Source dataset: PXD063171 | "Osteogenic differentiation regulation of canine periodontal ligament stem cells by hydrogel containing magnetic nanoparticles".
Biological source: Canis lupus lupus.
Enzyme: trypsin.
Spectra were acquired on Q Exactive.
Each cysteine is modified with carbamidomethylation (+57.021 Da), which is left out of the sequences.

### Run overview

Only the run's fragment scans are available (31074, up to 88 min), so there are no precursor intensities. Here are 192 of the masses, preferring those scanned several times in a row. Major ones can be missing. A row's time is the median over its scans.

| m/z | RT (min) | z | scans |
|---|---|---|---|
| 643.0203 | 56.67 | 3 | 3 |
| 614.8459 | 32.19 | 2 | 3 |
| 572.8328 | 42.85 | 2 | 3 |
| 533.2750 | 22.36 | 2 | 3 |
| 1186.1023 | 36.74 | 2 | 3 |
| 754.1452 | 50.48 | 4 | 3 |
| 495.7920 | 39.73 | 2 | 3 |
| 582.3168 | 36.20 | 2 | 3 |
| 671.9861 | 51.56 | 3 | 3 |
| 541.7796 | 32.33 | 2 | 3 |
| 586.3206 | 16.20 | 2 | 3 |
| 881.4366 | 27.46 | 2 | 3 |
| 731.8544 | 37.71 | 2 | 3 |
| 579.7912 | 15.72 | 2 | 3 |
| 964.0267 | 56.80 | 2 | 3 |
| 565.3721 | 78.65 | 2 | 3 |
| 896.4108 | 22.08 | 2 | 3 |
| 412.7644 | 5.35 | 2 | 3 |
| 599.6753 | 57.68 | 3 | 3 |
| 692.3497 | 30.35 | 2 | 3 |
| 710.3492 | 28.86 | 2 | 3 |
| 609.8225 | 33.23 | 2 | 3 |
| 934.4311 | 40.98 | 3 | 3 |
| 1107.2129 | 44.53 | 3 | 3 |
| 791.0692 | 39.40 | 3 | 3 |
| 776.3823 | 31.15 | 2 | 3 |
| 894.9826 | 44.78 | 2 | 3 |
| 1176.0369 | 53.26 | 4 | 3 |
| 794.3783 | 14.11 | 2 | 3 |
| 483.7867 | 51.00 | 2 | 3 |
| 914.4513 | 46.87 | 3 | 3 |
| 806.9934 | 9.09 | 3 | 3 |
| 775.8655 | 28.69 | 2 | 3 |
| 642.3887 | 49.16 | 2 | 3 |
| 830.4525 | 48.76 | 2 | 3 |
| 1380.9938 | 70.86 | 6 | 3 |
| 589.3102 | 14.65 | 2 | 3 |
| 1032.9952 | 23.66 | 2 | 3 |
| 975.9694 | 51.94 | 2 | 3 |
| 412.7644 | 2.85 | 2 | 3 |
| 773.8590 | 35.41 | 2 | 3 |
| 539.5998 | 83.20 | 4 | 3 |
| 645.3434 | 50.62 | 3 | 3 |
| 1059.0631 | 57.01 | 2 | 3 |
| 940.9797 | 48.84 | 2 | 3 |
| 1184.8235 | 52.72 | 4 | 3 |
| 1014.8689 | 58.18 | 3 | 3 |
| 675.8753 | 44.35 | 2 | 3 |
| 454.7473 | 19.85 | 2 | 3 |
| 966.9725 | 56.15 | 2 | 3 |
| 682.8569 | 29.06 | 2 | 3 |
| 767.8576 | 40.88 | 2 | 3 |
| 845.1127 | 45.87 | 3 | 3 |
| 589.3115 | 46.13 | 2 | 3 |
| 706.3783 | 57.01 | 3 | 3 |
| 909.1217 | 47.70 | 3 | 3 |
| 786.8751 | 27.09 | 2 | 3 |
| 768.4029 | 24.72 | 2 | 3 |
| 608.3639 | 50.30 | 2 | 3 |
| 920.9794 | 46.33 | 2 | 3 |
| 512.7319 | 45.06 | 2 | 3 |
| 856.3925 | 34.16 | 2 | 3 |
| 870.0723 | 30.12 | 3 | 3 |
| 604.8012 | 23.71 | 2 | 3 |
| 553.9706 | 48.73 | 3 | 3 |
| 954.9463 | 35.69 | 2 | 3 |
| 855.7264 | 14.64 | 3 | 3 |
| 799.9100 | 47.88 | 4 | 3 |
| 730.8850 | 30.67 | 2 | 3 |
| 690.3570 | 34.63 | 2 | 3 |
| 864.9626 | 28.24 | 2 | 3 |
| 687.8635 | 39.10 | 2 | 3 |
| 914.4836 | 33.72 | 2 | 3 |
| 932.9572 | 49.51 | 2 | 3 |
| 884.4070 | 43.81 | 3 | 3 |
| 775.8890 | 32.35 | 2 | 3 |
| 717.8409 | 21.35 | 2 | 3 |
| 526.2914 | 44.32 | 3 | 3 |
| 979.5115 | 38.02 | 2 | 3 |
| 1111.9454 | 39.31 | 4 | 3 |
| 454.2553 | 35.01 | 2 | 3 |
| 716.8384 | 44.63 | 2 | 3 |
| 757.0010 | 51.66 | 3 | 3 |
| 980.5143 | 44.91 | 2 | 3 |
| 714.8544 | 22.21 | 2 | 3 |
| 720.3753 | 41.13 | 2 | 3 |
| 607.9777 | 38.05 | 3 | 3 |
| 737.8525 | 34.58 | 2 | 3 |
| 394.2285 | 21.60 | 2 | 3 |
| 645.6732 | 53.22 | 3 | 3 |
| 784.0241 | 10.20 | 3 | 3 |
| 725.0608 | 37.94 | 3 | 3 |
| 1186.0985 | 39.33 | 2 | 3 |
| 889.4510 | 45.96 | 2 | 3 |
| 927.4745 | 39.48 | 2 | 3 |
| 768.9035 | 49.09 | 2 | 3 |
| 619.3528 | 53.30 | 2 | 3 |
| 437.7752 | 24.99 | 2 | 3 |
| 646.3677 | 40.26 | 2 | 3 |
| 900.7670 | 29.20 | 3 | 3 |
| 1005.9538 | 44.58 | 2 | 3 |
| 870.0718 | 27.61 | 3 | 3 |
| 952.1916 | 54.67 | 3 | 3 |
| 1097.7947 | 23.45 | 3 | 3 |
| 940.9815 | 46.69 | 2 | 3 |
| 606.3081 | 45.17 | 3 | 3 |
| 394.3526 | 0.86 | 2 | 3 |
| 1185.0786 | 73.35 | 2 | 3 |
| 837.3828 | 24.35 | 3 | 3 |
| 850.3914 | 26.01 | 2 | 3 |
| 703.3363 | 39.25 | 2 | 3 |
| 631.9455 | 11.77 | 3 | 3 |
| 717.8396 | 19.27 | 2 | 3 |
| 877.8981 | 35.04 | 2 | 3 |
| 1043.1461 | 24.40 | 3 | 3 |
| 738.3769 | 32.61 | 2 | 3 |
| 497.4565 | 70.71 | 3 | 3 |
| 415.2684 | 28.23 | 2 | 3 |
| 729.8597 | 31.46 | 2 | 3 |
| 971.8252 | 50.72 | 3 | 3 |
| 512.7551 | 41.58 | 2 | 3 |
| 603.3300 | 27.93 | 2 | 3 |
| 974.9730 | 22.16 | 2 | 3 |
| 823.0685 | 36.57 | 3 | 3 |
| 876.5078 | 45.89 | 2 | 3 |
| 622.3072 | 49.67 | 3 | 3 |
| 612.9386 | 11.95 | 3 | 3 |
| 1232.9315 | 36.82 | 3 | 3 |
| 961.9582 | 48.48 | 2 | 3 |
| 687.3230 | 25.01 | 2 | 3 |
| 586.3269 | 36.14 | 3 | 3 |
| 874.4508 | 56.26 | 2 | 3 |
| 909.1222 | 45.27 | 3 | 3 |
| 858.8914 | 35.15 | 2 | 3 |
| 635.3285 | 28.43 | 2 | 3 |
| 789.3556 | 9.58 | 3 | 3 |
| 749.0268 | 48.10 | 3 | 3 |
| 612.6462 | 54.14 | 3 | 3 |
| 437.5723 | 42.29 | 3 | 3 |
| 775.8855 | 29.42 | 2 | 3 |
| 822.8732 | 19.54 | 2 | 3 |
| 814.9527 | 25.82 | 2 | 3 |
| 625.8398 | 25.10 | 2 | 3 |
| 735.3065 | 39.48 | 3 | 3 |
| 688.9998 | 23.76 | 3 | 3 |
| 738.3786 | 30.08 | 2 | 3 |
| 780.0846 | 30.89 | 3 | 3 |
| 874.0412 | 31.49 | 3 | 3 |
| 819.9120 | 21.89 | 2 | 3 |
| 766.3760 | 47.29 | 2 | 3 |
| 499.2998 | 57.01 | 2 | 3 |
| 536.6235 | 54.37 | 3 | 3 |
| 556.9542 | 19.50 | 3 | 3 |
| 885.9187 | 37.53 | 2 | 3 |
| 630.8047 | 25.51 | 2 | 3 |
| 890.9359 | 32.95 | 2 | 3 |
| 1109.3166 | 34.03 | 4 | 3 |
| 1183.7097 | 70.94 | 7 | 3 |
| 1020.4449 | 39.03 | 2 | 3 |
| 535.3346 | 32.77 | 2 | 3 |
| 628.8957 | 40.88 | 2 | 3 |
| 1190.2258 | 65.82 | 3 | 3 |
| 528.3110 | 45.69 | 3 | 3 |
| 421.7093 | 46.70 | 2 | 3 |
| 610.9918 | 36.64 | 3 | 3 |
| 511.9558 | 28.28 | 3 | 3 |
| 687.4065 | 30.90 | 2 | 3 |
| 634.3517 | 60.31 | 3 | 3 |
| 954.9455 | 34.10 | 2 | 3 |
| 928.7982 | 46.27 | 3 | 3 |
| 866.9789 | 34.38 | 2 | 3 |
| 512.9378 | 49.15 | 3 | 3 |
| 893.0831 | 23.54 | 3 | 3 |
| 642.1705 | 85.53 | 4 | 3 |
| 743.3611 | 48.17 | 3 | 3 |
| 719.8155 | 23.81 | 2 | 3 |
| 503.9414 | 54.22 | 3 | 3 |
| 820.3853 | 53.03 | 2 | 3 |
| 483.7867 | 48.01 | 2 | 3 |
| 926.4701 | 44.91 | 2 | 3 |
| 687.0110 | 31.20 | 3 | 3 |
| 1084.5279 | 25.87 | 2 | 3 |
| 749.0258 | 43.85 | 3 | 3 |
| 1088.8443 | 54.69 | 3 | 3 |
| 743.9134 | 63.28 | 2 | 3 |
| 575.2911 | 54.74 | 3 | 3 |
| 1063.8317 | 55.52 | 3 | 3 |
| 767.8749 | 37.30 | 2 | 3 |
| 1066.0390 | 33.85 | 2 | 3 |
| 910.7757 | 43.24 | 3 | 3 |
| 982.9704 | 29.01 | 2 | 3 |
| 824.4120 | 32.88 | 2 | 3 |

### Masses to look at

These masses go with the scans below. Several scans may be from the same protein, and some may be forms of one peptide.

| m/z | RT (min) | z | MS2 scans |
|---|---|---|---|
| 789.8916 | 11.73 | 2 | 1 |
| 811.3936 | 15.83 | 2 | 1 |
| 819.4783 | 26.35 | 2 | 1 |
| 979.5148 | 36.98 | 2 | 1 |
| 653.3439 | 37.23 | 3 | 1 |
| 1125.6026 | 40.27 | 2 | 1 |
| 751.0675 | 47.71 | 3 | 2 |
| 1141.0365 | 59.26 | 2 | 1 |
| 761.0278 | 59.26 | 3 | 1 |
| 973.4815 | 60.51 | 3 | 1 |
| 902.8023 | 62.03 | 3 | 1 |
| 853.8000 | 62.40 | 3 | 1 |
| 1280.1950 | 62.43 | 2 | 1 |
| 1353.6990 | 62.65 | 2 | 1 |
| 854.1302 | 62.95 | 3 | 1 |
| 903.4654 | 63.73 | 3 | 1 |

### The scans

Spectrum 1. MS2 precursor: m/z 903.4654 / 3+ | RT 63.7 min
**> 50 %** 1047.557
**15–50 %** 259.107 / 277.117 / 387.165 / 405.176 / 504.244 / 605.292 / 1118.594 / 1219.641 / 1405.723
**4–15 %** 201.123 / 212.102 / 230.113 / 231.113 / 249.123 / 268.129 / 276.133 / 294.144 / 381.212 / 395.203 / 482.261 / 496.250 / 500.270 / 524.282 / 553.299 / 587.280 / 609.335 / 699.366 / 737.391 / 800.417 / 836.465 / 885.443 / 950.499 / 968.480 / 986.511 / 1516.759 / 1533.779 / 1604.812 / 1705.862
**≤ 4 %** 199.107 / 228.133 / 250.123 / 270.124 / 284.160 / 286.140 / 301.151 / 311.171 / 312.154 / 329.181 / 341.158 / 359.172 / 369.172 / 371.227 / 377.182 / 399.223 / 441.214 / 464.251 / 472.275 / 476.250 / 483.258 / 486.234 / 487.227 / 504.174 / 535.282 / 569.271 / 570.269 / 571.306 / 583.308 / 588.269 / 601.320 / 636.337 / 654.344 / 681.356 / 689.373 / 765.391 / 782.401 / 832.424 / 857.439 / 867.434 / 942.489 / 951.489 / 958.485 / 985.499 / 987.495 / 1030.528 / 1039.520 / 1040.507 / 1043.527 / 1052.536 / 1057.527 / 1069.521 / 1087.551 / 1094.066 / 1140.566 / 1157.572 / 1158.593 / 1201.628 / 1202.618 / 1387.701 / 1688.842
Fragment annotation: {"internal TP": 199.11, "internal VT": 201.12, "internal PN": 212.10, "internal QV": 228.13, "internal TQ": 230.11, "a2": 249.12, "b2-H2O": 259.11, "internal PTS-H2O": 268.13, "b2": 277.12, "internal PTS": 286.14, "internal TAQ": 301.15, "internal PNV": 311.17, "internal TQV": 329.18, "internal WTA-H2O": 341.16, "internal WTA": 359.17, "a3": 377.18, "b3-H2O": 387.17, "y3": 395.20, "internal VTPT": 399.22, "b3": 405.18, "a4": 476.25, "b4-H2O": 486.23, "internal TAQW": 487.23, "y4": 496.25, "internal PTSLT": 500.27, "b4": 504.24, "y9 2+": 524.28, "internal PTSLTA": 571.31, "b5-H2O": 587.28, "b5-NH3": 588.27, "y11-H2O 2+": 601.32, "b5": 605.29, "y5": 609.34, "y6": 737.39, "y7": 836.47, "y8": 950.50, "b9-H2O": 985.50, "y9-NH3": 1030.53, "y9": 1047.56, "y19 2+": 1052.54, "y20-H2O 2+": 1094.07, "y10": 1118.59, "b11-H2O": 1157.57, "y11-H2O": 1201.63, "y11-NH3": 1202.62, "y11": 1219.64, "y12-H2O": 1387.70, "y12": 1405.72, "y13-NH3": 1516.76, "y13": 1533.78, "y14": 1604.81, "y15-NH3": 1688.84, "y15": 1705.86}
Matches:
- [+27.9949]-FTQVTPTSLTAQWTAPNVQLTGYR - 0.90

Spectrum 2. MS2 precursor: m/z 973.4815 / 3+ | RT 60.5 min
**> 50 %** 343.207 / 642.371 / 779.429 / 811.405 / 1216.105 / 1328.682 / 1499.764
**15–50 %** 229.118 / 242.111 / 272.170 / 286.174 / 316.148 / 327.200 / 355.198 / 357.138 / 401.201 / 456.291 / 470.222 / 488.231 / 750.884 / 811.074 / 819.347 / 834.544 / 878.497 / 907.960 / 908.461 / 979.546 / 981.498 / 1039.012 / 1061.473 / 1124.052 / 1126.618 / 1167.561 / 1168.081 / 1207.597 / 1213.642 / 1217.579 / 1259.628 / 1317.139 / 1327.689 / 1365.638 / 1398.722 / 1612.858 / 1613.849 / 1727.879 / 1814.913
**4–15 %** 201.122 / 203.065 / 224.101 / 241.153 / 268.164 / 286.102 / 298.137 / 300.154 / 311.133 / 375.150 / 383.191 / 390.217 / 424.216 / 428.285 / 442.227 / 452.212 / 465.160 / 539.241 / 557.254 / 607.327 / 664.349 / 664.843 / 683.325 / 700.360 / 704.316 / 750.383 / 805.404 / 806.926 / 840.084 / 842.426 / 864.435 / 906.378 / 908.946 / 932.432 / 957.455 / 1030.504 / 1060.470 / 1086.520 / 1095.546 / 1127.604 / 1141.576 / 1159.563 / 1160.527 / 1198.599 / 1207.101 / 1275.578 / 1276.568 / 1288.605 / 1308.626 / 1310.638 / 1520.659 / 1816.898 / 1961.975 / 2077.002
Fragment annotation: none made
Matches: none found

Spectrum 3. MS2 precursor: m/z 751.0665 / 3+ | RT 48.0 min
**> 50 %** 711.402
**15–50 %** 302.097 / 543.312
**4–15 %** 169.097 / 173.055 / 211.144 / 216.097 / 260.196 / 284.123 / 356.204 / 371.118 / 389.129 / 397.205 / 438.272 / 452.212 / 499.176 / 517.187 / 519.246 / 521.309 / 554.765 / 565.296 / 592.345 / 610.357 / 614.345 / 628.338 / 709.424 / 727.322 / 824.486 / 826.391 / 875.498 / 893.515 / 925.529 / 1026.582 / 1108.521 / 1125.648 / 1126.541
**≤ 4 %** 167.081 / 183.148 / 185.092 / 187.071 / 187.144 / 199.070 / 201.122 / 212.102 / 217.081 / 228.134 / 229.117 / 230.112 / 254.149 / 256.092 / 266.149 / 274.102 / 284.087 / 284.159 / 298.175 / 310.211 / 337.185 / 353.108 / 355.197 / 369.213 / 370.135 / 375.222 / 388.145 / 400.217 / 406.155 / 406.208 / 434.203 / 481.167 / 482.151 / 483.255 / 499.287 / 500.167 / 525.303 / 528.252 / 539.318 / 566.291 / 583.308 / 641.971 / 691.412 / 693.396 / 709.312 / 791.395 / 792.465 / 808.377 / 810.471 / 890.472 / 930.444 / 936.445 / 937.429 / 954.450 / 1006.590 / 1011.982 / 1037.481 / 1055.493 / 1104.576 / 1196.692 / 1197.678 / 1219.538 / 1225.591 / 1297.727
Fragment annotation: {"internal PA": 169.10, "b2": 173.06, "internal PL-CO": 183.15, "internal GE": 187.07, "internal ES-H2O": 199.07, "internal VT": 201.12, "internal PL": 211.14, "internal QT-H2O": 212.10, "internal SQ": 216.10, "internal ES": 217.08, "internal VQ": 228.13, "internal DL": 229.12, "internal QT": 230.11, "y2": 260.20, "internal PAP": 266.15, "a3": 274.10, "b3-H2O": 284.09, "internal PAD": 284.12, "b3": 302.10, "internal PLV": 310.21, "internal PAPA": 337.19, "y7 2+": 356.20, "b4-H2O": 371.12, "y3": 375.22, "b4": 389.13, "internal PADL": 397.21, "internal VQTA": 400.22, "internal QPLV": 438.27, "internal PAPAD": 452.21, "b5-H2O": 499.18, "b5": 517.19, "y5-H2O": 525.30, "internal PLVQT": 539.32, "y5": 543.31, "internal PAPADL": 565.30, "internal PLVQTA": 610.36, "y6": 614.35, "y7-H2O": 693.40, "b7-H2O": 709.31, "y7": 711.40, "b7": 727.32, "b8-H2O": 808.38, "y16-H2O 2+": 810.47, "y8": 824.49, "b8": 826.39, "y9": 925.53, "b9-H2O": 936.45, "b9-NH3": 937.43, "b9": 954.45, "y10": 1026.58, "b10-H2O": 1037.48, "b10": 1055.49, "b11-H2O": 1108.52, "y11": 1125.65, "b11": 1126.54, "y12": 1196.69, "b12": 1225.59, "y13": 1297.73}
Matches:
- N[+0.9840]GESQPLVQTAVTTIPAPADLK - 0.99

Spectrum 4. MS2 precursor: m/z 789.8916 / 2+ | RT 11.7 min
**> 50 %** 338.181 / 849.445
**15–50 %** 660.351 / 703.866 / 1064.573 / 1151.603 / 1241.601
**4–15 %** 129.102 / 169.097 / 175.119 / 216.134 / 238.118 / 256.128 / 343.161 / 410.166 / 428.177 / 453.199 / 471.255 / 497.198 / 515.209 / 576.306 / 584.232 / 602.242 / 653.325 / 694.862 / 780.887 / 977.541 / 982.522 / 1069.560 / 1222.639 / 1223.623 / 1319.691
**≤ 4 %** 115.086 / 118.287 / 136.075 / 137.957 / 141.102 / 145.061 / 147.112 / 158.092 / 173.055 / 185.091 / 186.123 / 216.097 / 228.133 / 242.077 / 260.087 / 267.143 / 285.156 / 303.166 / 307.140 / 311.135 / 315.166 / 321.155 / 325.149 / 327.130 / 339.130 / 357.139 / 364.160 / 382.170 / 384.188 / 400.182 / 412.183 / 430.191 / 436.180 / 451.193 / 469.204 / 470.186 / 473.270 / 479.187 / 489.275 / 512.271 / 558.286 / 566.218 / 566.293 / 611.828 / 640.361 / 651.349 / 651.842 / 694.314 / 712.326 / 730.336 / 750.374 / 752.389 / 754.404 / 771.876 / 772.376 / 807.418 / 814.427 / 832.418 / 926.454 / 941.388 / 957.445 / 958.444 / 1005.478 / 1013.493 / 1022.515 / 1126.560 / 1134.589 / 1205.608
Fragment annotation: {"Imm-Y": 136.08, "internal PA-CO": 141.10, "a2": 145.06, "y1-NH3": 158.09, "internal PA": 169.10, "b2": 173.06, "y1": 175.12, "internal SP": 185.09, "internal SK": 216.13, "internal SPA-H2O": 238.12, "b3-H2O": 242.08, "internal SPA": 256.13, "b3": 260.09, "internal SSK-H2O": 285.16, "internal SSK": 303.17, "y2-NH3": 321.16, "y2": 338.18, "b4-H2O": 339.13, "internal SPAS": 343.16, "b4": 357.14, "a5": 400.18, "b5-H2O": 410.17, "b5": 428.18, "y3-NH3": 436.18, "internal PASSK": 471.26, "y8 2+": 489.28, "b6-H2O": 497.20, "internal PVSID": 512.27, "b6": 515.21, "y4": 566.29, "y10 2+": 576.31, "b7-H2O": 584.23, "b7": 602.24, "y11 2+": 611.83, "y12-H2O 2+": 651.35, "y12-NH3 2+": 651.84, "y5": 653.33, "y12 2+": 660.35, "y13-H2O 2+": 694.86, "y13 2+": 703.87, "b8-H2O": 712.33, "b8": 730.34, "y6": 752.39, "precursor-H2O 2+": 780.89, "y7-NH3": 832.42, "y7": 849.45, "b10": 926.45, "y8": 977.54, "b11": 1013.49, "y9": 1064.57, "y10": 1151.60, "y11-NH3": 1205.61, "y11": 1222.64, "b13": 1241.60, "y12": 1319.69}
Matches:
- GDSPASSKPVSIDYR - 0.99

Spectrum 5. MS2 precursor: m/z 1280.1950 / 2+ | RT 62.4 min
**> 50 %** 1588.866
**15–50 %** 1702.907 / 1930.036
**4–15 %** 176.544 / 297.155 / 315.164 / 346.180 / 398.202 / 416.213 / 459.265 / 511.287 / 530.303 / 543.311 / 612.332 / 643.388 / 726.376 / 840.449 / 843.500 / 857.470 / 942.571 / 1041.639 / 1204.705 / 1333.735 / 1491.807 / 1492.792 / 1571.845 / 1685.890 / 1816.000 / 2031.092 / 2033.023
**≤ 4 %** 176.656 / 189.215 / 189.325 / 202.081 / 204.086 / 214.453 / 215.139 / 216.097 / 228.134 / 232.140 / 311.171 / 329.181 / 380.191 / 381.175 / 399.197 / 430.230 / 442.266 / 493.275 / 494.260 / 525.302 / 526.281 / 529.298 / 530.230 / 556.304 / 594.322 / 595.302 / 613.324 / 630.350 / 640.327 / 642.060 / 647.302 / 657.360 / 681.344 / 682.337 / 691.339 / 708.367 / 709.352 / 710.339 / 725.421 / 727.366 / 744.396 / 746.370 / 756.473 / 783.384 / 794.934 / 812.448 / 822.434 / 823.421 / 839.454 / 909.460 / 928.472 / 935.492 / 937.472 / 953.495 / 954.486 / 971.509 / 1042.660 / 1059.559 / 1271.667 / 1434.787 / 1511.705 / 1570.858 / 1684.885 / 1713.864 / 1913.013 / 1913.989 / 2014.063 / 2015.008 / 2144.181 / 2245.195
Fragment annotation: {"b2": 202.08, "internal IT": 215.14, "internal TN": 216.10, "internal NL": 228.13, "y2": 232.14, "b3-H2O": 297.16, "internal LTN-H2O": 311.17, "b3": 315.16, "internal LTN": 329.18, "y3": 346.18, "b4-H2O": 398.20, "b4": 416.21, "internal TLTN": 430.23, "internal LTNL": 442.27, "y4": 459.27, "b5-H2O": 511.29, "b5": 529.30, "y5": 530.30, "b6-H2O": 612.33, "b6-NH3": 613.32, "b6": 630.35, "y6": 643.39, "internal PGTEYV": 647.30, "b7-H2O": 726.38, "b7-NH3": 727.37, "b7": 744.40, "y7": 756.47, "y15 2+": 794.93, "b8-H2O": 839.45, "b8-NH3": 840.45, "y8": 843.50, "b8": 857.47, "y9": 942.57, "b9-H2O": 953.50, "b9-NH3": 954.49, "b9": 971.51, "y10": 1041.64, "y11": 1204.71, "precursor-NH3 2+": 1271.67, "y12": 1333.74, "y13": 1434.79, "y14": 1491.81, "y15-H2O": 1570.86, "y15-NH3": 1571.85, "y15": 1588.87, "y16-H2O": 1684.89, "y16-NH3": 1685.89, "y16": 1702.91, "y17": 1816.00, "y18-NH3": 1913.01, "y18": 1930.04, "y19-NH3": 2014.06, "y19": 2031.09, "y20": 2144.18, "y21": 2245.20}
Matches:
- NSITLTNLNPGTEYVVSIIALNGR - 0.99

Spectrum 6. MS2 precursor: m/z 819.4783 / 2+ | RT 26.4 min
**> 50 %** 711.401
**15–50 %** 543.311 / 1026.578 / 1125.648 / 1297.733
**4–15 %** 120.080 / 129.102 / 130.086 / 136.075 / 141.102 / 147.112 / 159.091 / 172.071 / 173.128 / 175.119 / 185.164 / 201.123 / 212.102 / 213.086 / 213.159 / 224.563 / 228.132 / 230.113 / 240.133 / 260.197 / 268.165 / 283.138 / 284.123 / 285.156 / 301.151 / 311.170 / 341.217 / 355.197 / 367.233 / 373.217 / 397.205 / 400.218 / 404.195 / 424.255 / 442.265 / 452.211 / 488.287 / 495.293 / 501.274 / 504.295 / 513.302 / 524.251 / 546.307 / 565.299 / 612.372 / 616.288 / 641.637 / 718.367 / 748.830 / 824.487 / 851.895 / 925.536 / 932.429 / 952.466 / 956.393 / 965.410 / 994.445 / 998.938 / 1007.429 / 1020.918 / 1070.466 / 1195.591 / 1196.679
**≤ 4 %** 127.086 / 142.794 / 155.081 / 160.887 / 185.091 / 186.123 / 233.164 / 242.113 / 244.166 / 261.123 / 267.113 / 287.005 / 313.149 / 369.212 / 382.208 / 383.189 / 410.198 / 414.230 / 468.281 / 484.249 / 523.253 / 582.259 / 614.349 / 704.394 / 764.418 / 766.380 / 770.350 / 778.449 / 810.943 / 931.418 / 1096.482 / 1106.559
Compared with scan 3, the neutral mass is about 613.24 Da lighter. The peaks in common include that scan's y6, y7, y8, y9, y10, y11, y12 and y13. Shifted by that mass: scan 3's b8 to 213.16 (b2 here), b9 to 341.22 (b3 here), b10 to 442.27 (b4 here), b11 to 513.30 (b5 here).
Fragment annotation: {"y1-H2O": 129.10, "y1-NH3": 130.09, "y1": 147.11, "internal VT-CO": 173.13, "a2": 185.16, "internal VT": 201.12, "internal QT-H2O": 212.10, "b2": 213.16, "internal VQ": 228.13, "internal QT": 230.11, "internal APA": 240.13, "y2": 260.20, "internal QTA-H2O": 283.14, "internal PAD": 284.12, "internal QTA": 301.15, "b3": 341.22, "internal PADL": 397.21, "internal VQTA": 400.22, "b4-H2O": 424.26, "b4": 442.27, "internal PAPAD": 452.21, "b5-H2O": 495.29, "b5": 513.30, "y5": 543.31, "internal PAPADL": 565.30, "b6": 612.37, "y6": 614.35, "y14-H2O 2+": 704.39, "y7": 711.40, "y8": 824.49, "y9": 925.54, "y10": 1026.58, "y11": 1125.65, "y12": 1196.68, "y13": 1297.73}
Matches:
- LVQTAVTTIPAPADLK - 0.99

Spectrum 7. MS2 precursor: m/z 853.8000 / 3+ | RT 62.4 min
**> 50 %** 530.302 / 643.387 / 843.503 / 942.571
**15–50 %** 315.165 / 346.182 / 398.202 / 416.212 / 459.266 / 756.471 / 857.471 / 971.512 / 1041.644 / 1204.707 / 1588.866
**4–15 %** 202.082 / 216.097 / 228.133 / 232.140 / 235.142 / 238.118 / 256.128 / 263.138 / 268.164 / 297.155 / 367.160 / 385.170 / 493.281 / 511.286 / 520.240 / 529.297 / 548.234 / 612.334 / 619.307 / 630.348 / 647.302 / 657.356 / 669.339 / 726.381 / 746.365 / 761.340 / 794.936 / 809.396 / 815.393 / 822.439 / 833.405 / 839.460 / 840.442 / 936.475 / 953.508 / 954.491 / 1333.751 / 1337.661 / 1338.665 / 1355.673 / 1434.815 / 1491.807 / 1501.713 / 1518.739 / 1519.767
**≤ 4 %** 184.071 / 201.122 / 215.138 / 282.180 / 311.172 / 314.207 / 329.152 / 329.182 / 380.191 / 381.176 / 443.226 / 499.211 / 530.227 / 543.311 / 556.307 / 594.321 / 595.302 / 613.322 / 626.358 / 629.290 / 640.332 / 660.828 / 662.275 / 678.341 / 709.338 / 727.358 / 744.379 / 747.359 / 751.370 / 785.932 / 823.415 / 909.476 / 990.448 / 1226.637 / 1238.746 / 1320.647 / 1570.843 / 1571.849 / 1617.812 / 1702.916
Same neutral mass as scan 5, in a different charge state and at about the same time. Shared peaks include scan 5's y9, y10, y11, y12, y14, y15, y15 2+ and y16.
Fragment annotation: {"b2-H2O": 184.07, "internal SI": 201.12, "b2": 202.08, "internal IT": 215.14, "internal TN": 216.10, "internal NL": 228.13, "y2": 232.14, "internal YV-CO": 235.14, "internal PGT-H2O": 238.12, "internal PGT": 256.13, "internal YV": 263.14, "b3-H2O": 297.16, "internal LTN-H2O": 311.17, "internal SII": 314.21, "b3": 315.17, "y3-NH3": 329.15, "internal LTN": 329.18, "y3": 346.18, "internal PGTE": 385.17, "b4-H2O": 398.20, "b4": 416.21, "internal TNLN": 443.23, "y4": 459.27, "b5-H2O": 511.29, "b5": 529.30, "y5": 530.30, "internal PGTEY": 548.23, "b6-H2O": 612.33, "b6-NH3": 613.32, "y6-NH3": 626.36, "b6": 630.35, "y6": 643.39, "internal PGTEYV": 647.30, "b7-H2O": 726.38, "b7-NH3": 727.36, "b7": 744.38, "y7": 756.47, "y15-H2O 2+": 785.93, "y15 2+": 794.94, "b8-H2O": 839.46, "b8-NH3": 840.44, "y8": 843.50, "b8": 857.47, "y9": 942.57, "b9-H2O": 953.51, "b9-NH3": 954.49, "b9": 971.51, "y10": 1041.64, "y11": 1204.71, "b12": 1226.64, "y12": 1333.75, "b13-H2O": 1337.66, "b13-H2O iso1": 1338.67, "b13": 1355.67, "y14": 1491.81, "b14-NH3": 1501.71, "b14": 1518.74, "y15-H2O": 1570.84, "y15-NH3": 1571.85, "y15": 1588.87, "b15": 1617.81, "y16": 1702.92}
Matches:
- NSITLTNLNPGTEYVVSIIALNGR - 0.99

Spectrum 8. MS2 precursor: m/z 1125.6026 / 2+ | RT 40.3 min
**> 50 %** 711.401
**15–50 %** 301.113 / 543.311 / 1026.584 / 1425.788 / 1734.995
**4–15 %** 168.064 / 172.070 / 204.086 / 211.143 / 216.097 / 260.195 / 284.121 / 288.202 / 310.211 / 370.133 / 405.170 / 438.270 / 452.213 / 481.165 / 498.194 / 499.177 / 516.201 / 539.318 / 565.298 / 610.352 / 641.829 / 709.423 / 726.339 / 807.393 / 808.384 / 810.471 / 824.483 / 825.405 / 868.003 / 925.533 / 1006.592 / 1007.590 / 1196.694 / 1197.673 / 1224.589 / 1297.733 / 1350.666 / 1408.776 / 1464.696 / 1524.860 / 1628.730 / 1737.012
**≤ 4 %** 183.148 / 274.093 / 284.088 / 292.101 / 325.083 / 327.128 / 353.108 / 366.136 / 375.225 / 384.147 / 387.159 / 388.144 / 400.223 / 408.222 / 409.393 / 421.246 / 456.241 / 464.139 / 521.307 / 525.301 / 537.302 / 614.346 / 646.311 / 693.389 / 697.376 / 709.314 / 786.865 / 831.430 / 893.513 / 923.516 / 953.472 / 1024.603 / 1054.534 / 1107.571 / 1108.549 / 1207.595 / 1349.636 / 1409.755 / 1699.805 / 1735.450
Compared with scan 3, this peptide measures about 0.99 Da lighter. Recurring here: scan 3's y5, y6, y7, y8, y9, y10, y12 and y13. Moved by the same mass: that scan's b2 to 172.07, b3 to 301.11, b4 to 388.14, b5 to 516.20, b7 to 726.34.
Fragment annotation: {"b2": 172.07, "internal PL-CO": 183.15, "internal PL": 211.14, "internal SQ": 216.10, "y2": 260.20, "b3-NH3": 284.09, "internal PAD": 284.12, "b3": 301.11, "internal PLV": 310.21, "b4-H2O": 370.13, "y3": 375.23, "b4": 388.14, "internal QPLV": 438.27, "internal PAPAD": 452.21, "b5-H2O": 498.19, "b5-NH3": 499.18, "b5": 516.20, "y5-H2O": 525.30, "internal PLVQT": 539.32, "y5": 543.31, "internal PAPADL": 565.30, "internal PLVQTA": 610.35, "y6": 614.35, "y7-H2O": 693.39, "b7-NH3": 709.31, "y7": 711.40, "b7": 726.34, "b8-H2O": 807.39, "b8-NH3": 808.38, "y16-H2O 2+": 810.47, "y8": 824.48, "b8": 825.41, "y17 2+": 868.00, "y18-NH3 2+": 923.52, "y9": 925.53, "b9": 953.47, "y10": 1026.58, "y12": 1196.69, "b12-NH3": 1207.60, "y13": 1297.73, "y14-NH3": 1408.78, "y14": 1425.79, "y15": 1524.86, "y17": 1735.00}
Matches:
- NGESQPLVQTAVTTIPAPADLK - 0.99

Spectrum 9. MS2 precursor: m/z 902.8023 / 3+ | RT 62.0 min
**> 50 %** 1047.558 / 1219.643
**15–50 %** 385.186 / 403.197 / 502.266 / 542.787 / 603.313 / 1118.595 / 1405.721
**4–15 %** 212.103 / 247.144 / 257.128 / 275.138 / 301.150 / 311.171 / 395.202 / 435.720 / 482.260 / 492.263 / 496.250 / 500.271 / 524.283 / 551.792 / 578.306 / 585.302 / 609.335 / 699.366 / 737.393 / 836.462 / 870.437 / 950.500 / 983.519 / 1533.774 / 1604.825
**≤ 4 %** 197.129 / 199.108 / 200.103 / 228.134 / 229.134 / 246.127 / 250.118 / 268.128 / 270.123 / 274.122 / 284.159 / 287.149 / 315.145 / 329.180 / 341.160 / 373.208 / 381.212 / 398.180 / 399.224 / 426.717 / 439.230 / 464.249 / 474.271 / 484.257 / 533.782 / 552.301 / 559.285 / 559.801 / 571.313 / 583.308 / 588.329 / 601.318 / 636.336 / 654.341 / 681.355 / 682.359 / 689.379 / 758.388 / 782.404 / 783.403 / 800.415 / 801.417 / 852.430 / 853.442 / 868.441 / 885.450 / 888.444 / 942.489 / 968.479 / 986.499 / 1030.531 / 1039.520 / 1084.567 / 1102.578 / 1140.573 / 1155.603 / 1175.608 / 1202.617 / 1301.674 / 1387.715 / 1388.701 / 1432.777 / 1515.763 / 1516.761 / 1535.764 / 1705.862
Relative to scan 1, the neutral mass is about 1.99 Da lighter. Recurring here: that scan's y9, y9 2+, y10, y11, y12, y13, y14 and y15. Shifted by that mass: scan 1's b3 to 403.20, b4 to 502.27, b5 to 603.31.
Fragment annotation: {"internal TP": 199.11, "internal AQ": 200.10, "internal PN": 212.10, "internal QV": 228.13, "a2": 247.14, "b2-H2O": 257.13, "b2": 275.14, "internal QW-CO": 287.15, "internal TAQ": 301.15, "internal PNV": 311.17, "internal QW": 315.15, "internal TQV": 329.18, "internal SLTA": 373.21, "b3-H2O": 385.19, "y3": 395.20, "internal VTPT": 399.22, "b3": 403.20, "internal PNVQ": 439.23, "a4": 474.27, "b4-H2O": 484.26, "y4": 496.25, "internal PTSLT": 500.27, "b4": 502.27, "y9 2+": 524.28, "y10 2+": 559.80, "b5-H2O": 585.30, "y11-H2O 2+": 601.32, "b5": 603.31, "y5": 609.34, "b6-H2O": 682.36, "y6": 737.39, "y13-H2O 2+": 758.39, "b7-H2O": 783.40, "b7": 801.42, "y7": 836.46, "y15 2+": 853.44, "b8-H2O": 870.44, "b8": 888.44, "y8": 950.50, "b9-H2O": 983.52, "y9-NH3": 1030.53, "y9": 1047.56, "b10-H2O": 1084.57, "b10": 1102.58, "y10": 1118.60, "b11-H2O": 1155.60, "y11-NH3": 1202.62, "y11": 1219.64, "b12": 1301.67, "y12-H2O": 1387.72, "y12-NH3": 1388.70, "y12": 1405.72, "y13-H2O": 1515.76, "y13-NH3": 1516.76, "y13": 1533.77, "y14": 1604.83, "y15": 1705.86}
Matches:
- [+26.0157]-FTQVTPTSLTAQWTAPNVQLTGYR - 0.85

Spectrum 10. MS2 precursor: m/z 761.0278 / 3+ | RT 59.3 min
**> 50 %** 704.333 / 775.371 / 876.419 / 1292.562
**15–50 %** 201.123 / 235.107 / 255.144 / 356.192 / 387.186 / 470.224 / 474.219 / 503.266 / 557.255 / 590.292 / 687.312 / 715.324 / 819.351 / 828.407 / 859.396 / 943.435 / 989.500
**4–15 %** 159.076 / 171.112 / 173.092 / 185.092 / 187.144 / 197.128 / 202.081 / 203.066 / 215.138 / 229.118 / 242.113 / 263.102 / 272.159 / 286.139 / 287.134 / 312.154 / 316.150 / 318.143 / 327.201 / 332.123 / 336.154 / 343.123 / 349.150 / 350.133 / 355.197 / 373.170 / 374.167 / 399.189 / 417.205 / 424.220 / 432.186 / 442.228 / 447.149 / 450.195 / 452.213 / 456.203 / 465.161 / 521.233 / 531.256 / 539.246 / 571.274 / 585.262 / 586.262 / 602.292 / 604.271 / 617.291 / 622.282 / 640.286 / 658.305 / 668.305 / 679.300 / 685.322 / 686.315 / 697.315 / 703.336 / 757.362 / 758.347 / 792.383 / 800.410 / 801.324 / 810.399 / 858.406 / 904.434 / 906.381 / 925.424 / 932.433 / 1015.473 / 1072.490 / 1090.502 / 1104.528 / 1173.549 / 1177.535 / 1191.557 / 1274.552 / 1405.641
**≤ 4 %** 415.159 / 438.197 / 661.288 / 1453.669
Fragment annotation: {"b2": 159.08, "internal GL": 171.11, "internal TA": 173.09, "internal SP": 185.09, "internal IT-CO": 187.14, "internal IT-H2O": 197.13, "internal TV": 201.12, "internal NS": 202.08, "internal DS": 203.07, "internal IT": 215.14, "internal LD": 229.12, "internal FS": 235.11, "internal PSG": 242.11, "y2": 255.14, "internal DF": 263.10, "b3": 272.16, "internal GLD": 286.14, "internal TAN": 287.13, "internal LDS": 316.15, "internal SFT-H2O": 318.14, "internal DFS-H2O": 332.12, "internal SFT": 336.15, "internal NSF": 349.15, "internal DFS": 350.13, "internal PSGI": 355.20, "y3": 356.19, "internal GLDS": 373.17, "internal TANS": 374.17, "b4": 387.19, "internal NSFT": 450.20, "b5-H2O": 456.20, "internal DFSD": 465.16, "internal PSGID": 470.22, "b5": 474.22, "y4": 503.27, "b6": 571.27, "y5": 590.29, "internal PSGIDF": 617.29, "b7-H2O": 640.29, "b7": 658.31, "y6-NH3": 687.31, "b8-H2O": 697.32, "y6": 704.33, "b8": 715.32, "y7-H2O": 757.36, "y7-NH3": 758.35, "y7": 775.37, "a9": 800.41, "b9-H2O": 810.40, "b9": 828.41, "y8-H2O": 858.41, "y8-NH3": 859.40, "y8": 876.42, "y17 2+": 904.43, "b10-H2O": 925.42, "b10": 943.44, "y9": 989.50, "b11-H2O": 1072.49, "b11": 1090.50, "y10": 1104.53, "y11-H2O": 1173.55, "b12": 1177.54, "y11": 1191.56, "b13-H2O": 1274.55, "b13": 1292.56, "b14": 1405.64, "y13": 1453.67}
Matches:
- TGLDSPSGIDFSDITANSFTVH - 0.99

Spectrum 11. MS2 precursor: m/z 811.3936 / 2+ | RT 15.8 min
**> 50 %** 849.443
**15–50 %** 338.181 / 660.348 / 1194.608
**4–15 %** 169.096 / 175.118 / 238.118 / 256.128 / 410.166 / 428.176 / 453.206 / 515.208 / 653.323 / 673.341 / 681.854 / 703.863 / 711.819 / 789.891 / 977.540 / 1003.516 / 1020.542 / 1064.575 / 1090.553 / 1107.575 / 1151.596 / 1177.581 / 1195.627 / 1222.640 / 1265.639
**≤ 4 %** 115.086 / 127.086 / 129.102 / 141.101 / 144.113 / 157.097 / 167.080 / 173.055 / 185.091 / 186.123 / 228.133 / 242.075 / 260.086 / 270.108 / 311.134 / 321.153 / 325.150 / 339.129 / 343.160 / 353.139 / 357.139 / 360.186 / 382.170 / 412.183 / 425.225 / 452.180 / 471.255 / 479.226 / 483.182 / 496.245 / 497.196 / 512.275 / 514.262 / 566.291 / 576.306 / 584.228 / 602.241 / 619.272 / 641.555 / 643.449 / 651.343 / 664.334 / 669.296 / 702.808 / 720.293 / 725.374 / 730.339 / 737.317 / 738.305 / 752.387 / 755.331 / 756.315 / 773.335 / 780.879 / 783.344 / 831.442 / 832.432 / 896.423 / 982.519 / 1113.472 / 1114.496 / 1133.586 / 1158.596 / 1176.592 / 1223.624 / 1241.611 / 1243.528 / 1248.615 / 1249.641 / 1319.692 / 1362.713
Compared with scan 4, the neutral mass is about 43.00 Da heavier. Recurring here: scan 4's b6, b7, y1, y2, y4, y5, y6 and y7. Shifted by that mass: scan 4's b8 to 773.34, y8 to 1020.54, y9 to 1107.58, y10 to 1194.61, y11 to 1265.64.
Fragment annotation: {"internal PA-CO": 141.10, "internal SP-CO": 157.10, "internal SP-H2O": 167.08, "internal PA": 169.10, "b2": 173.06, "y1": 175.12, "internal SP": 185.09, "internal SPA-H2O": 238.12, "b3-H2O": 242.08, "internal SPA": 256.13, "b3": 260.09, "y2-NH3": 321.15, "y2": 338.18, "b4-H2O": 339.13, "internal SPAS": 343.16, "b4": 357.14, "b5-H2O": 410.17, "y7 2+": 425.23, "b5": 428.18, "y3": 453.21, "b6-H2O": 497.20, "internal PASSK[+43.0058]": 514.26, "b6": 515.21, "y4": 566.29, "b7-H2O": 584.23, "b7": 602.24, "y5": 653.32, "y12-NH3 2+": 673.34, "y12 2+": 681.85, "y13 2+": 725.37, "y6": 752.39, "b8-H2O": 755.33, "b8-NH3": 756.32, "b8": 773.34, "y7": 849.44, "y8-NH3": 1003.52, "y8": 1020.54, "y9-NH3": 1090.55, "y9": 1107.58, "y10-H2O": 1176.59, "y10-NH3": 1177.58, "y10": 1194.61, "y11-NH3": 1248.62, "y11": 1265.64}
Matches:
- GDSPASSK[+43.0058]PVSIDYR - 0.90

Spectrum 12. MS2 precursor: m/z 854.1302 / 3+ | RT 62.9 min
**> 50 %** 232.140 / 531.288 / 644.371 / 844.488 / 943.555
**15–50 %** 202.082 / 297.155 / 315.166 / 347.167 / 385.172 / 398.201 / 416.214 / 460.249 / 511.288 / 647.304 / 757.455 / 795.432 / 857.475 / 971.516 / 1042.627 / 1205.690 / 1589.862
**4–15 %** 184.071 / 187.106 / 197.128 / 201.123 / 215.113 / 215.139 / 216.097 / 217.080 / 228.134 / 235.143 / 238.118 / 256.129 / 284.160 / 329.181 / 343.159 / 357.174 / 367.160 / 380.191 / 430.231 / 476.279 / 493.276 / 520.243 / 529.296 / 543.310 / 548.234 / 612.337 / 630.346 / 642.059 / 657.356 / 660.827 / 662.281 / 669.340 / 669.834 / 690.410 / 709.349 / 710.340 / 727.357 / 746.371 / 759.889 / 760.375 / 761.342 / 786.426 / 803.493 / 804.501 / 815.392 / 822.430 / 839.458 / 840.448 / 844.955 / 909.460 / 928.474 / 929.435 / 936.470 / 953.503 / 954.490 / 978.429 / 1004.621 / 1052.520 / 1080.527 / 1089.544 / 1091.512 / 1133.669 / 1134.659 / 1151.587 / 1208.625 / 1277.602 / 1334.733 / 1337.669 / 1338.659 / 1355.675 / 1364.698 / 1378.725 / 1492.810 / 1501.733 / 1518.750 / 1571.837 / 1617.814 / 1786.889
Relative to scan 7, this peptide measures about 0.99 Da heavier. Recurring here: that scan's b5, b6, b8, b9, b13, b14, b15 and y2. Moved by the same mass: scan 7's y3 to 347.17, y4 to 460.25, y5 to 531.29, y6 to 644.37, y7 to 757.46.
Fragment annotation: {"b2-H2O": 184.07, "internal VS": 187.11, "internal IT-H2O": 197.13, "internal SI": 201.12, "b2": 202.08, "y2-NH3": 215.11, "internal IT": 215.14, "internal TN": 216.10, "internal NL": 228.13, "y2": 232.14, "internal PGT-H2O": 238.12, "internal PGT": 256.13, "b3-H2O": 297.16, "b3": 315.17, "internal LTN": 329.18, "y3": 347.17, "internal ALN[+0.9840]G": 357.17, "internal PGTE": 385.17, "b4-H2O": 398.20, "b4": 416.21, "internal TLTN": 430.23, "y4": 460.25, "b5-H2O": 511.29, "b5": 529.30, "y5": 531.29, "internal PGTEY": 548.23, "b6-H2O": 612.34, "b6": 630.35, "y6": 644.37, "internal PGTEYV": 647.30, "b7-NH3": 727.36, "y7": 757.46, "y15-H2O 2+": 786.43, "y15 2+": 795.43, "b8-H2O": 839.46, "b8-NH3": 840.45, "y8": 844.49, "b8": 857.48, "y9": 943.56, "b9-H2O": 953.50, "b9-NH3": 954.49, "b9": 971.52, "y10": 1042.63, "y11": 1205.69, "b12-H2O": 1208.63, "y12": 1334.73, "b13-H2O": 1337.67, "b13-NH3": 1338.66, "b13": 1355.68, "y14": 1492.81, "b14-NH3": 1501.73, "b14": 1518.75, "y15-H2O": 1571.84, "y15": 1589.86, "b15": 1617.81, "b17-NH3": 1786.89}
Matches:
- NSITLTNLNPGTEYVVSIIALN[+0.9840]GR - 0.99

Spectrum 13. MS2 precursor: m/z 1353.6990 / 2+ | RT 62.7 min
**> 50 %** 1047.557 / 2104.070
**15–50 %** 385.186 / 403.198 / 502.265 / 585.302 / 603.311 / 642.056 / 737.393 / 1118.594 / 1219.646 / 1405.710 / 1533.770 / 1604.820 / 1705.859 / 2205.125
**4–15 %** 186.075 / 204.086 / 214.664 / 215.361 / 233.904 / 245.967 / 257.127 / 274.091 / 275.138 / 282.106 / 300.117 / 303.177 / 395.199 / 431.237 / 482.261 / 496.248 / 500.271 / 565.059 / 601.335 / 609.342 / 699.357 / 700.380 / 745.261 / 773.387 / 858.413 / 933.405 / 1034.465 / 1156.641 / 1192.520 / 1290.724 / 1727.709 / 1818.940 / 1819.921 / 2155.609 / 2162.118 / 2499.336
Same neutral mass as scan 9, in a different charge state. The peaks in common include scan 9's y6, y9, y10, y11, y12, y13, y14 and y15.
Fragment annotation: {"b2-H2O": 257.13, "b2": 275.14, "b3-H2O": 385.19, "y3": 395.20, "b3": 403.20, "y4": 496.25, "internal PTSLT": 500.27, "b4": 502.27, "b5-H2O": 585.30, "b5": 603.31, "y5": 609.34, "y6": 737.39, "y9": 1047.56, "y10": 1118.59, "y11": 1219.65, "y12": 1405.71, "y13": 1533.77, "y14": 1604.82, "y15": 1705.86, "y16": 1818.94, "y19": 2104.07, "y20": 2205.13}
Matches:
- [+26.0157]-FTQVTPTSLTAQWTAPNVQLTGYR - 0.90

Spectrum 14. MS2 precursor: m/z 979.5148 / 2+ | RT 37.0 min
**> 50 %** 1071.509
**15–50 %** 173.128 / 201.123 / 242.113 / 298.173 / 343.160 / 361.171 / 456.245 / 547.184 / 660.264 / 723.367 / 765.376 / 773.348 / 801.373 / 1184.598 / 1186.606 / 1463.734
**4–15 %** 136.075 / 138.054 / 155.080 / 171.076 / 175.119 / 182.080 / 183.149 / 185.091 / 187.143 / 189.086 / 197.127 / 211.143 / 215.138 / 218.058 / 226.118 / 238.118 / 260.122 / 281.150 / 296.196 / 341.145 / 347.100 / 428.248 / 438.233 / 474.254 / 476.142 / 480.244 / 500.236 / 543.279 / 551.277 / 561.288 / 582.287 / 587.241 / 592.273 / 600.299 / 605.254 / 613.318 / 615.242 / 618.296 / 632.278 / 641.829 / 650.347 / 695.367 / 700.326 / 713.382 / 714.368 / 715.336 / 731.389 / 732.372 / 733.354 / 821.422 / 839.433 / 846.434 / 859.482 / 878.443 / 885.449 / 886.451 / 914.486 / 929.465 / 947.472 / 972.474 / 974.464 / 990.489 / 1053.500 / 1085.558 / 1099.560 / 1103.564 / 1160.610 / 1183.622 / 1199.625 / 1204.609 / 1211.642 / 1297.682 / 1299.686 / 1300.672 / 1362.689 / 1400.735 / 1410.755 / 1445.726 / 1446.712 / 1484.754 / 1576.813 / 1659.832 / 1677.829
Fragment annotation: {"Imm-Y": 136.08, "b2-H2O": 171.08, "y1": 182.08, "b2": 189.09, "internal PGA": 226.12, "b3-H2O": 242.11, "b3": 260.12, "y2": 281.15, "internal PGAD": 341.15, "b4-H2O": 343.16, "b4": 361.17, "b5-H2O": 456.25, "b5": 474.25, "b6-H2O": 543.28, "b6": 561.29, "b7-H2O": 600.30, "internal PGADYT": 605.25, "b8-H2O": 713.38, "b15-H2O 2+": 723.37, "b8": 731.39, "b15 2+": 732.37, "b17 2+": 839.43, "b9": 859.48, "b13": 1199.63, "b14": 1362.69, "b15-H2O": 1445.73, "b15-NH3": 1446.71, "b15": 1463.73, "y14": 1484.75, "b16": 1576.81, "b17-H2O": 1659.83}
Matches:
- STATISGLKPGADYTITVY - 0.99

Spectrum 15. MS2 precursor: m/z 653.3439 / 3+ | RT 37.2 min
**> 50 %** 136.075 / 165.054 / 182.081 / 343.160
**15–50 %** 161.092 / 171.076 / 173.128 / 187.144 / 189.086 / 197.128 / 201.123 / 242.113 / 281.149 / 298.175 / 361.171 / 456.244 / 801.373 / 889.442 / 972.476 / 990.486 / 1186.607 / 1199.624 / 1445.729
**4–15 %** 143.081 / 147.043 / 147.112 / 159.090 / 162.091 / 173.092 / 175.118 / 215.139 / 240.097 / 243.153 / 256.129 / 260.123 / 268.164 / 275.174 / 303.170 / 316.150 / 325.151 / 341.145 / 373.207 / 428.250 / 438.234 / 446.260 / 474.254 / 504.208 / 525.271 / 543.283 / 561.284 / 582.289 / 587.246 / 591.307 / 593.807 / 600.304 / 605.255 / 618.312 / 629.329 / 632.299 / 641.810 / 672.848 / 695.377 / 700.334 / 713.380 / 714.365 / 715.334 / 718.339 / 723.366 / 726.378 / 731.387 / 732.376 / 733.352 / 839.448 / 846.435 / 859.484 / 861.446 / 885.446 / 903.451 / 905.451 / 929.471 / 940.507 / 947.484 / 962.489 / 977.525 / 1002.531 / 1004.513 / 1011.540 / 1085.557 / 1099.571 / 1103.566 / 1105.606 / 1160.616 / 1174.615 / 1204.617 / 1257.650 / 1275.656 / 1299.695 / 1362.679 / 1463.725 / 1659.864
Same neutral mass as scan 14, at another charge and at about the same time. Shared peaks include that scan's b9, b13, b14, b15, b15 2+, b17 2+, y1 and y2.
Fragment annotation: {"Imm-Y": 136.08, "a2": 161.09, "b2-H2O": 171.08, "internal TA": 173.09, "internal IS-CO": 173.13, "y1": 182.08, "internal TI-CO": 187.14, "b2": 189.09, "internal TI-H2O": 197.13, "internal IS": 201.12, "internal TI": 215.14, "b3-H2O": 242.11, "b3": 260.12, "y2": 281.15, "internal PGAD": 341.15, "b4-H2O": 343.16, "b4": 361.17, "internal ATIS": 373.21, "a5": 446.26, "b5-H2O": 456.24, "b5": 474.25, "internal PGADY": 504.21, "b6-H2O": 543.28, "b6": 561.28, "b13-H2O 2+": 591.31, "b7-H2O": 600.30, "internal PGADYT": 605.26, "b7": 618.31, "b14-H2O 2+": 672.85, "b8-H2O": 713.38, "b15-H2O 2+": 723.37, "b8": 731.39, "b15 2+": 732.38, "b17 2+": 839.45, "b9": 859.48, "b13": 1199.62, "b14": 1362.68, "b15-H2O": 1445.73, "b15": 1463.73, "b17-H2O": 1659.86}
Matches:
- STATISGLKPGADYTITVY - 0.99

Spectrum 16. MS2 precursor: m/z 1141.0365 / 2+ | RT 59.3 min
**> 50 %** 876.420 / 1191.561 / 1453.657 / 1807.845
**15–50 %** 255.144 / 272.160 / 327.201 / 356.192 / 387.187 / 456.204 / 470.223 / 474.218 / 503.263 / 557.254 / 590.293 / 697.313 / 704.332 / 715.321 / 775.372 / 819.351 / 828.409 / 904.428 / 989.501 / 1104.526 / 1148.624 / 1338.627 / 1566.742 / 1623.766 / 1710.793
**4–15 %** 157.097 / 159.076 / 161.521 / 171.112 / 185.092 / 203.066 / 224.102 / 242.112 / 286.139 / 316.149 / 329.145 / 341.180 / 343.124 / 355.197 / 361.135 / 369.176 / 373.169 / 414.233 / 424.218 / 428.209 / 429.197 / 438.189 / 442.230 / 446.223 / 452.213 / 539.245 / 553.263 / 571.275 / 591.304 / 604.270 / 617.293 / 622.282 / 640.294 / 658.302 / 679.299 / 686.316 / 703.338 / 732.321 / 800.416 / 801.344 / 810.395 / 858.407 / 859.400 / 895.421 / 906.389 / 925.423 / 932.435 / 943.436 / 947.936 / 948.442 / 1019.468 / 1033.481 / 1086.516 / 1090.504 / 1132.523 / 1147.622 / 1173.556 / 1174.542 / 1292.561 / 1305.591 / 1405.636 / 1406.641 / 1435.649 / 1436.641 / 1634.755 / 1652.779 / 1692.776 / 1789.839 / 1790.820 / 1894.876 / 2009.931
The same neutral mass as scan 10, in a different charge state and at about the same time. The peaks in common include that scan's y6, y7, y8, y9, y10, y11, y13 and y17 2+.
Fragment annotation: {"internal SP-CO": 157.10, "b2": 159.08, "internal GL": 171.11, "internal SP": 185.09, "internal DS": 203.07, "internal PSG-H2O": 224.10, "internal PSG": 242.11, "y2": 255.14, "b3": 272.16, "internal GLD": 286.14, "internal LDS": 316.15, "internal SPSG": 329.15, "internal PSGI": 355.20, "y3": 356.19, "b4-H2O": 369.18, "internal GLDS": 373.17, "b4": 387.19, "a5": 446.22, "b5-H2O": 456.20, "internal PSGID": 470.22, "b5": 474.22, "y4": 503.26, "b6-H2O": 553.26, "b6": 571.28, "y5": 590.29, "internal PSGIDF": 617.29, "b7-H2O": 640.29, "b7": 658.30, "b8-H2O": 697.31, "y6": 704.33, "b8": 715.32, "y7": 775.37, "a9": 800.42, "b9-H2O": 810.40, "b9": 828.41, "y8-H2O": 858.41, "y8-NH3": 859.40, "y8": 876.42, "y17-H2O 2+": 895.42, "y17 2+": 904.43, "b10-H2O": 925.42, "b10": 943.44, "y18 2+": 947.94, "y18 2+ iso1": 948.44, "y9": 989.50, "y10-H2O": 1086.52, "b11": 1090.50, "y10": 1104.53, "precursor-NH3 2+": 1132.52, "y11-H2O": 1173.56, "y11-NH3": 1174.54, "y11": 1191.56, "b13": 1292.56, "y12": 1338.63, "b14": 1405.64, "b14 iso1": 1406.64, "y13-H2O": 1435.65, "y13-NH3": 1436.64, "y13": 1453.66, "y14": 1566.74, "y15": 1623.77, "y16-H2O": 1692.78, "y16": 1710.79, "y17-H2O": 1789.84, "y17-NH3": 1790.82, "y17": 1807.85, "y18": 1894.88}
Matches:
- TGLDSPSGIDFSDITANSFTVH - 0.99

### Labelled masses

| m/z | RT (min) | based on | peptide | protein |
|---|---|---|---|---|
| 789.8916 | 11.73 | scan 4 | GDSPASSKPVSIDYR | FN1 |
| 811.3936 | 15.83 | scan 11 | GDSPASSK[+43.0058]PVSIDYR | FN1 |
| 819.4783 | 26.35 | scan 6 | LVQTAVTTIPAPADLK | FN1 |
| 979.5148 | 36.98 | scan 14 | STATISGLKPGADYTITVY | FN1 |
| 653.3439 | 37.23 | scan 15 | STATISGLKPGADYTITVY | FN1 |
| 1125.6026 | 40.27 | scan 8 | NGESQPLVQTAVTTIPAPADLK | FN1 |
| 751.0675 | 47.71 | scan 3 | N[+0.9840]GESQPLVQTAVTTIPAPADLK | FN1 |
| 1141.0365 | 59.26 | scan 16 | TGLDSPSGIDFSDITANSFTVH | FN1 |
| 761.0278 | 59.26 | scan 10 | TGLDSPSGIDFSDITANSFTVH | FN1 |
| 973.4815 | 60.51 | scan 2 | unassigned | - |
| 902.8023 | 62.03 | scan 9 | [+26.0157]-FTQVTPTSLTAQWTAPNVQLTGYR | FN1 |
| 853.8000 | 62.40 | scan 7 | NSITLTNLNPGTEYVVSIIALNGR | FN1 |
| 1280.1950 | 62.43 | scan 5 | NSITLTNLNPGTEYVVSIIALNGR | FN1 |
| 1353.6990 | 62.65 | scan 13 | [+26.0157]-FTQVTPTSLTAQWTAPNVQLTGYR | FN1 |
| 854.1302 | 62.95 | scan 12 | NSITLTNLNPGTEYVVSIIALN[+0.9840]GR | FN1 |
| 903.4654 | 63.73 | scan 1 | [+27.9949]-FTQVTPTSLTAQWTAPNVQLTGYR | FN1 |

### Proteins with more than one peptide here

- Scans 1, 3, 4, 5, 6, 7, 8, 9, 10, 11, 12, 13, 14, 15 and 16: 7 peptides of Fibronectin (FN1, Q28275). These scans cover residues 1411-1432, 1466-1489, 1542-1560, 1566-1580 and 1657-1702 of its 2208 residues.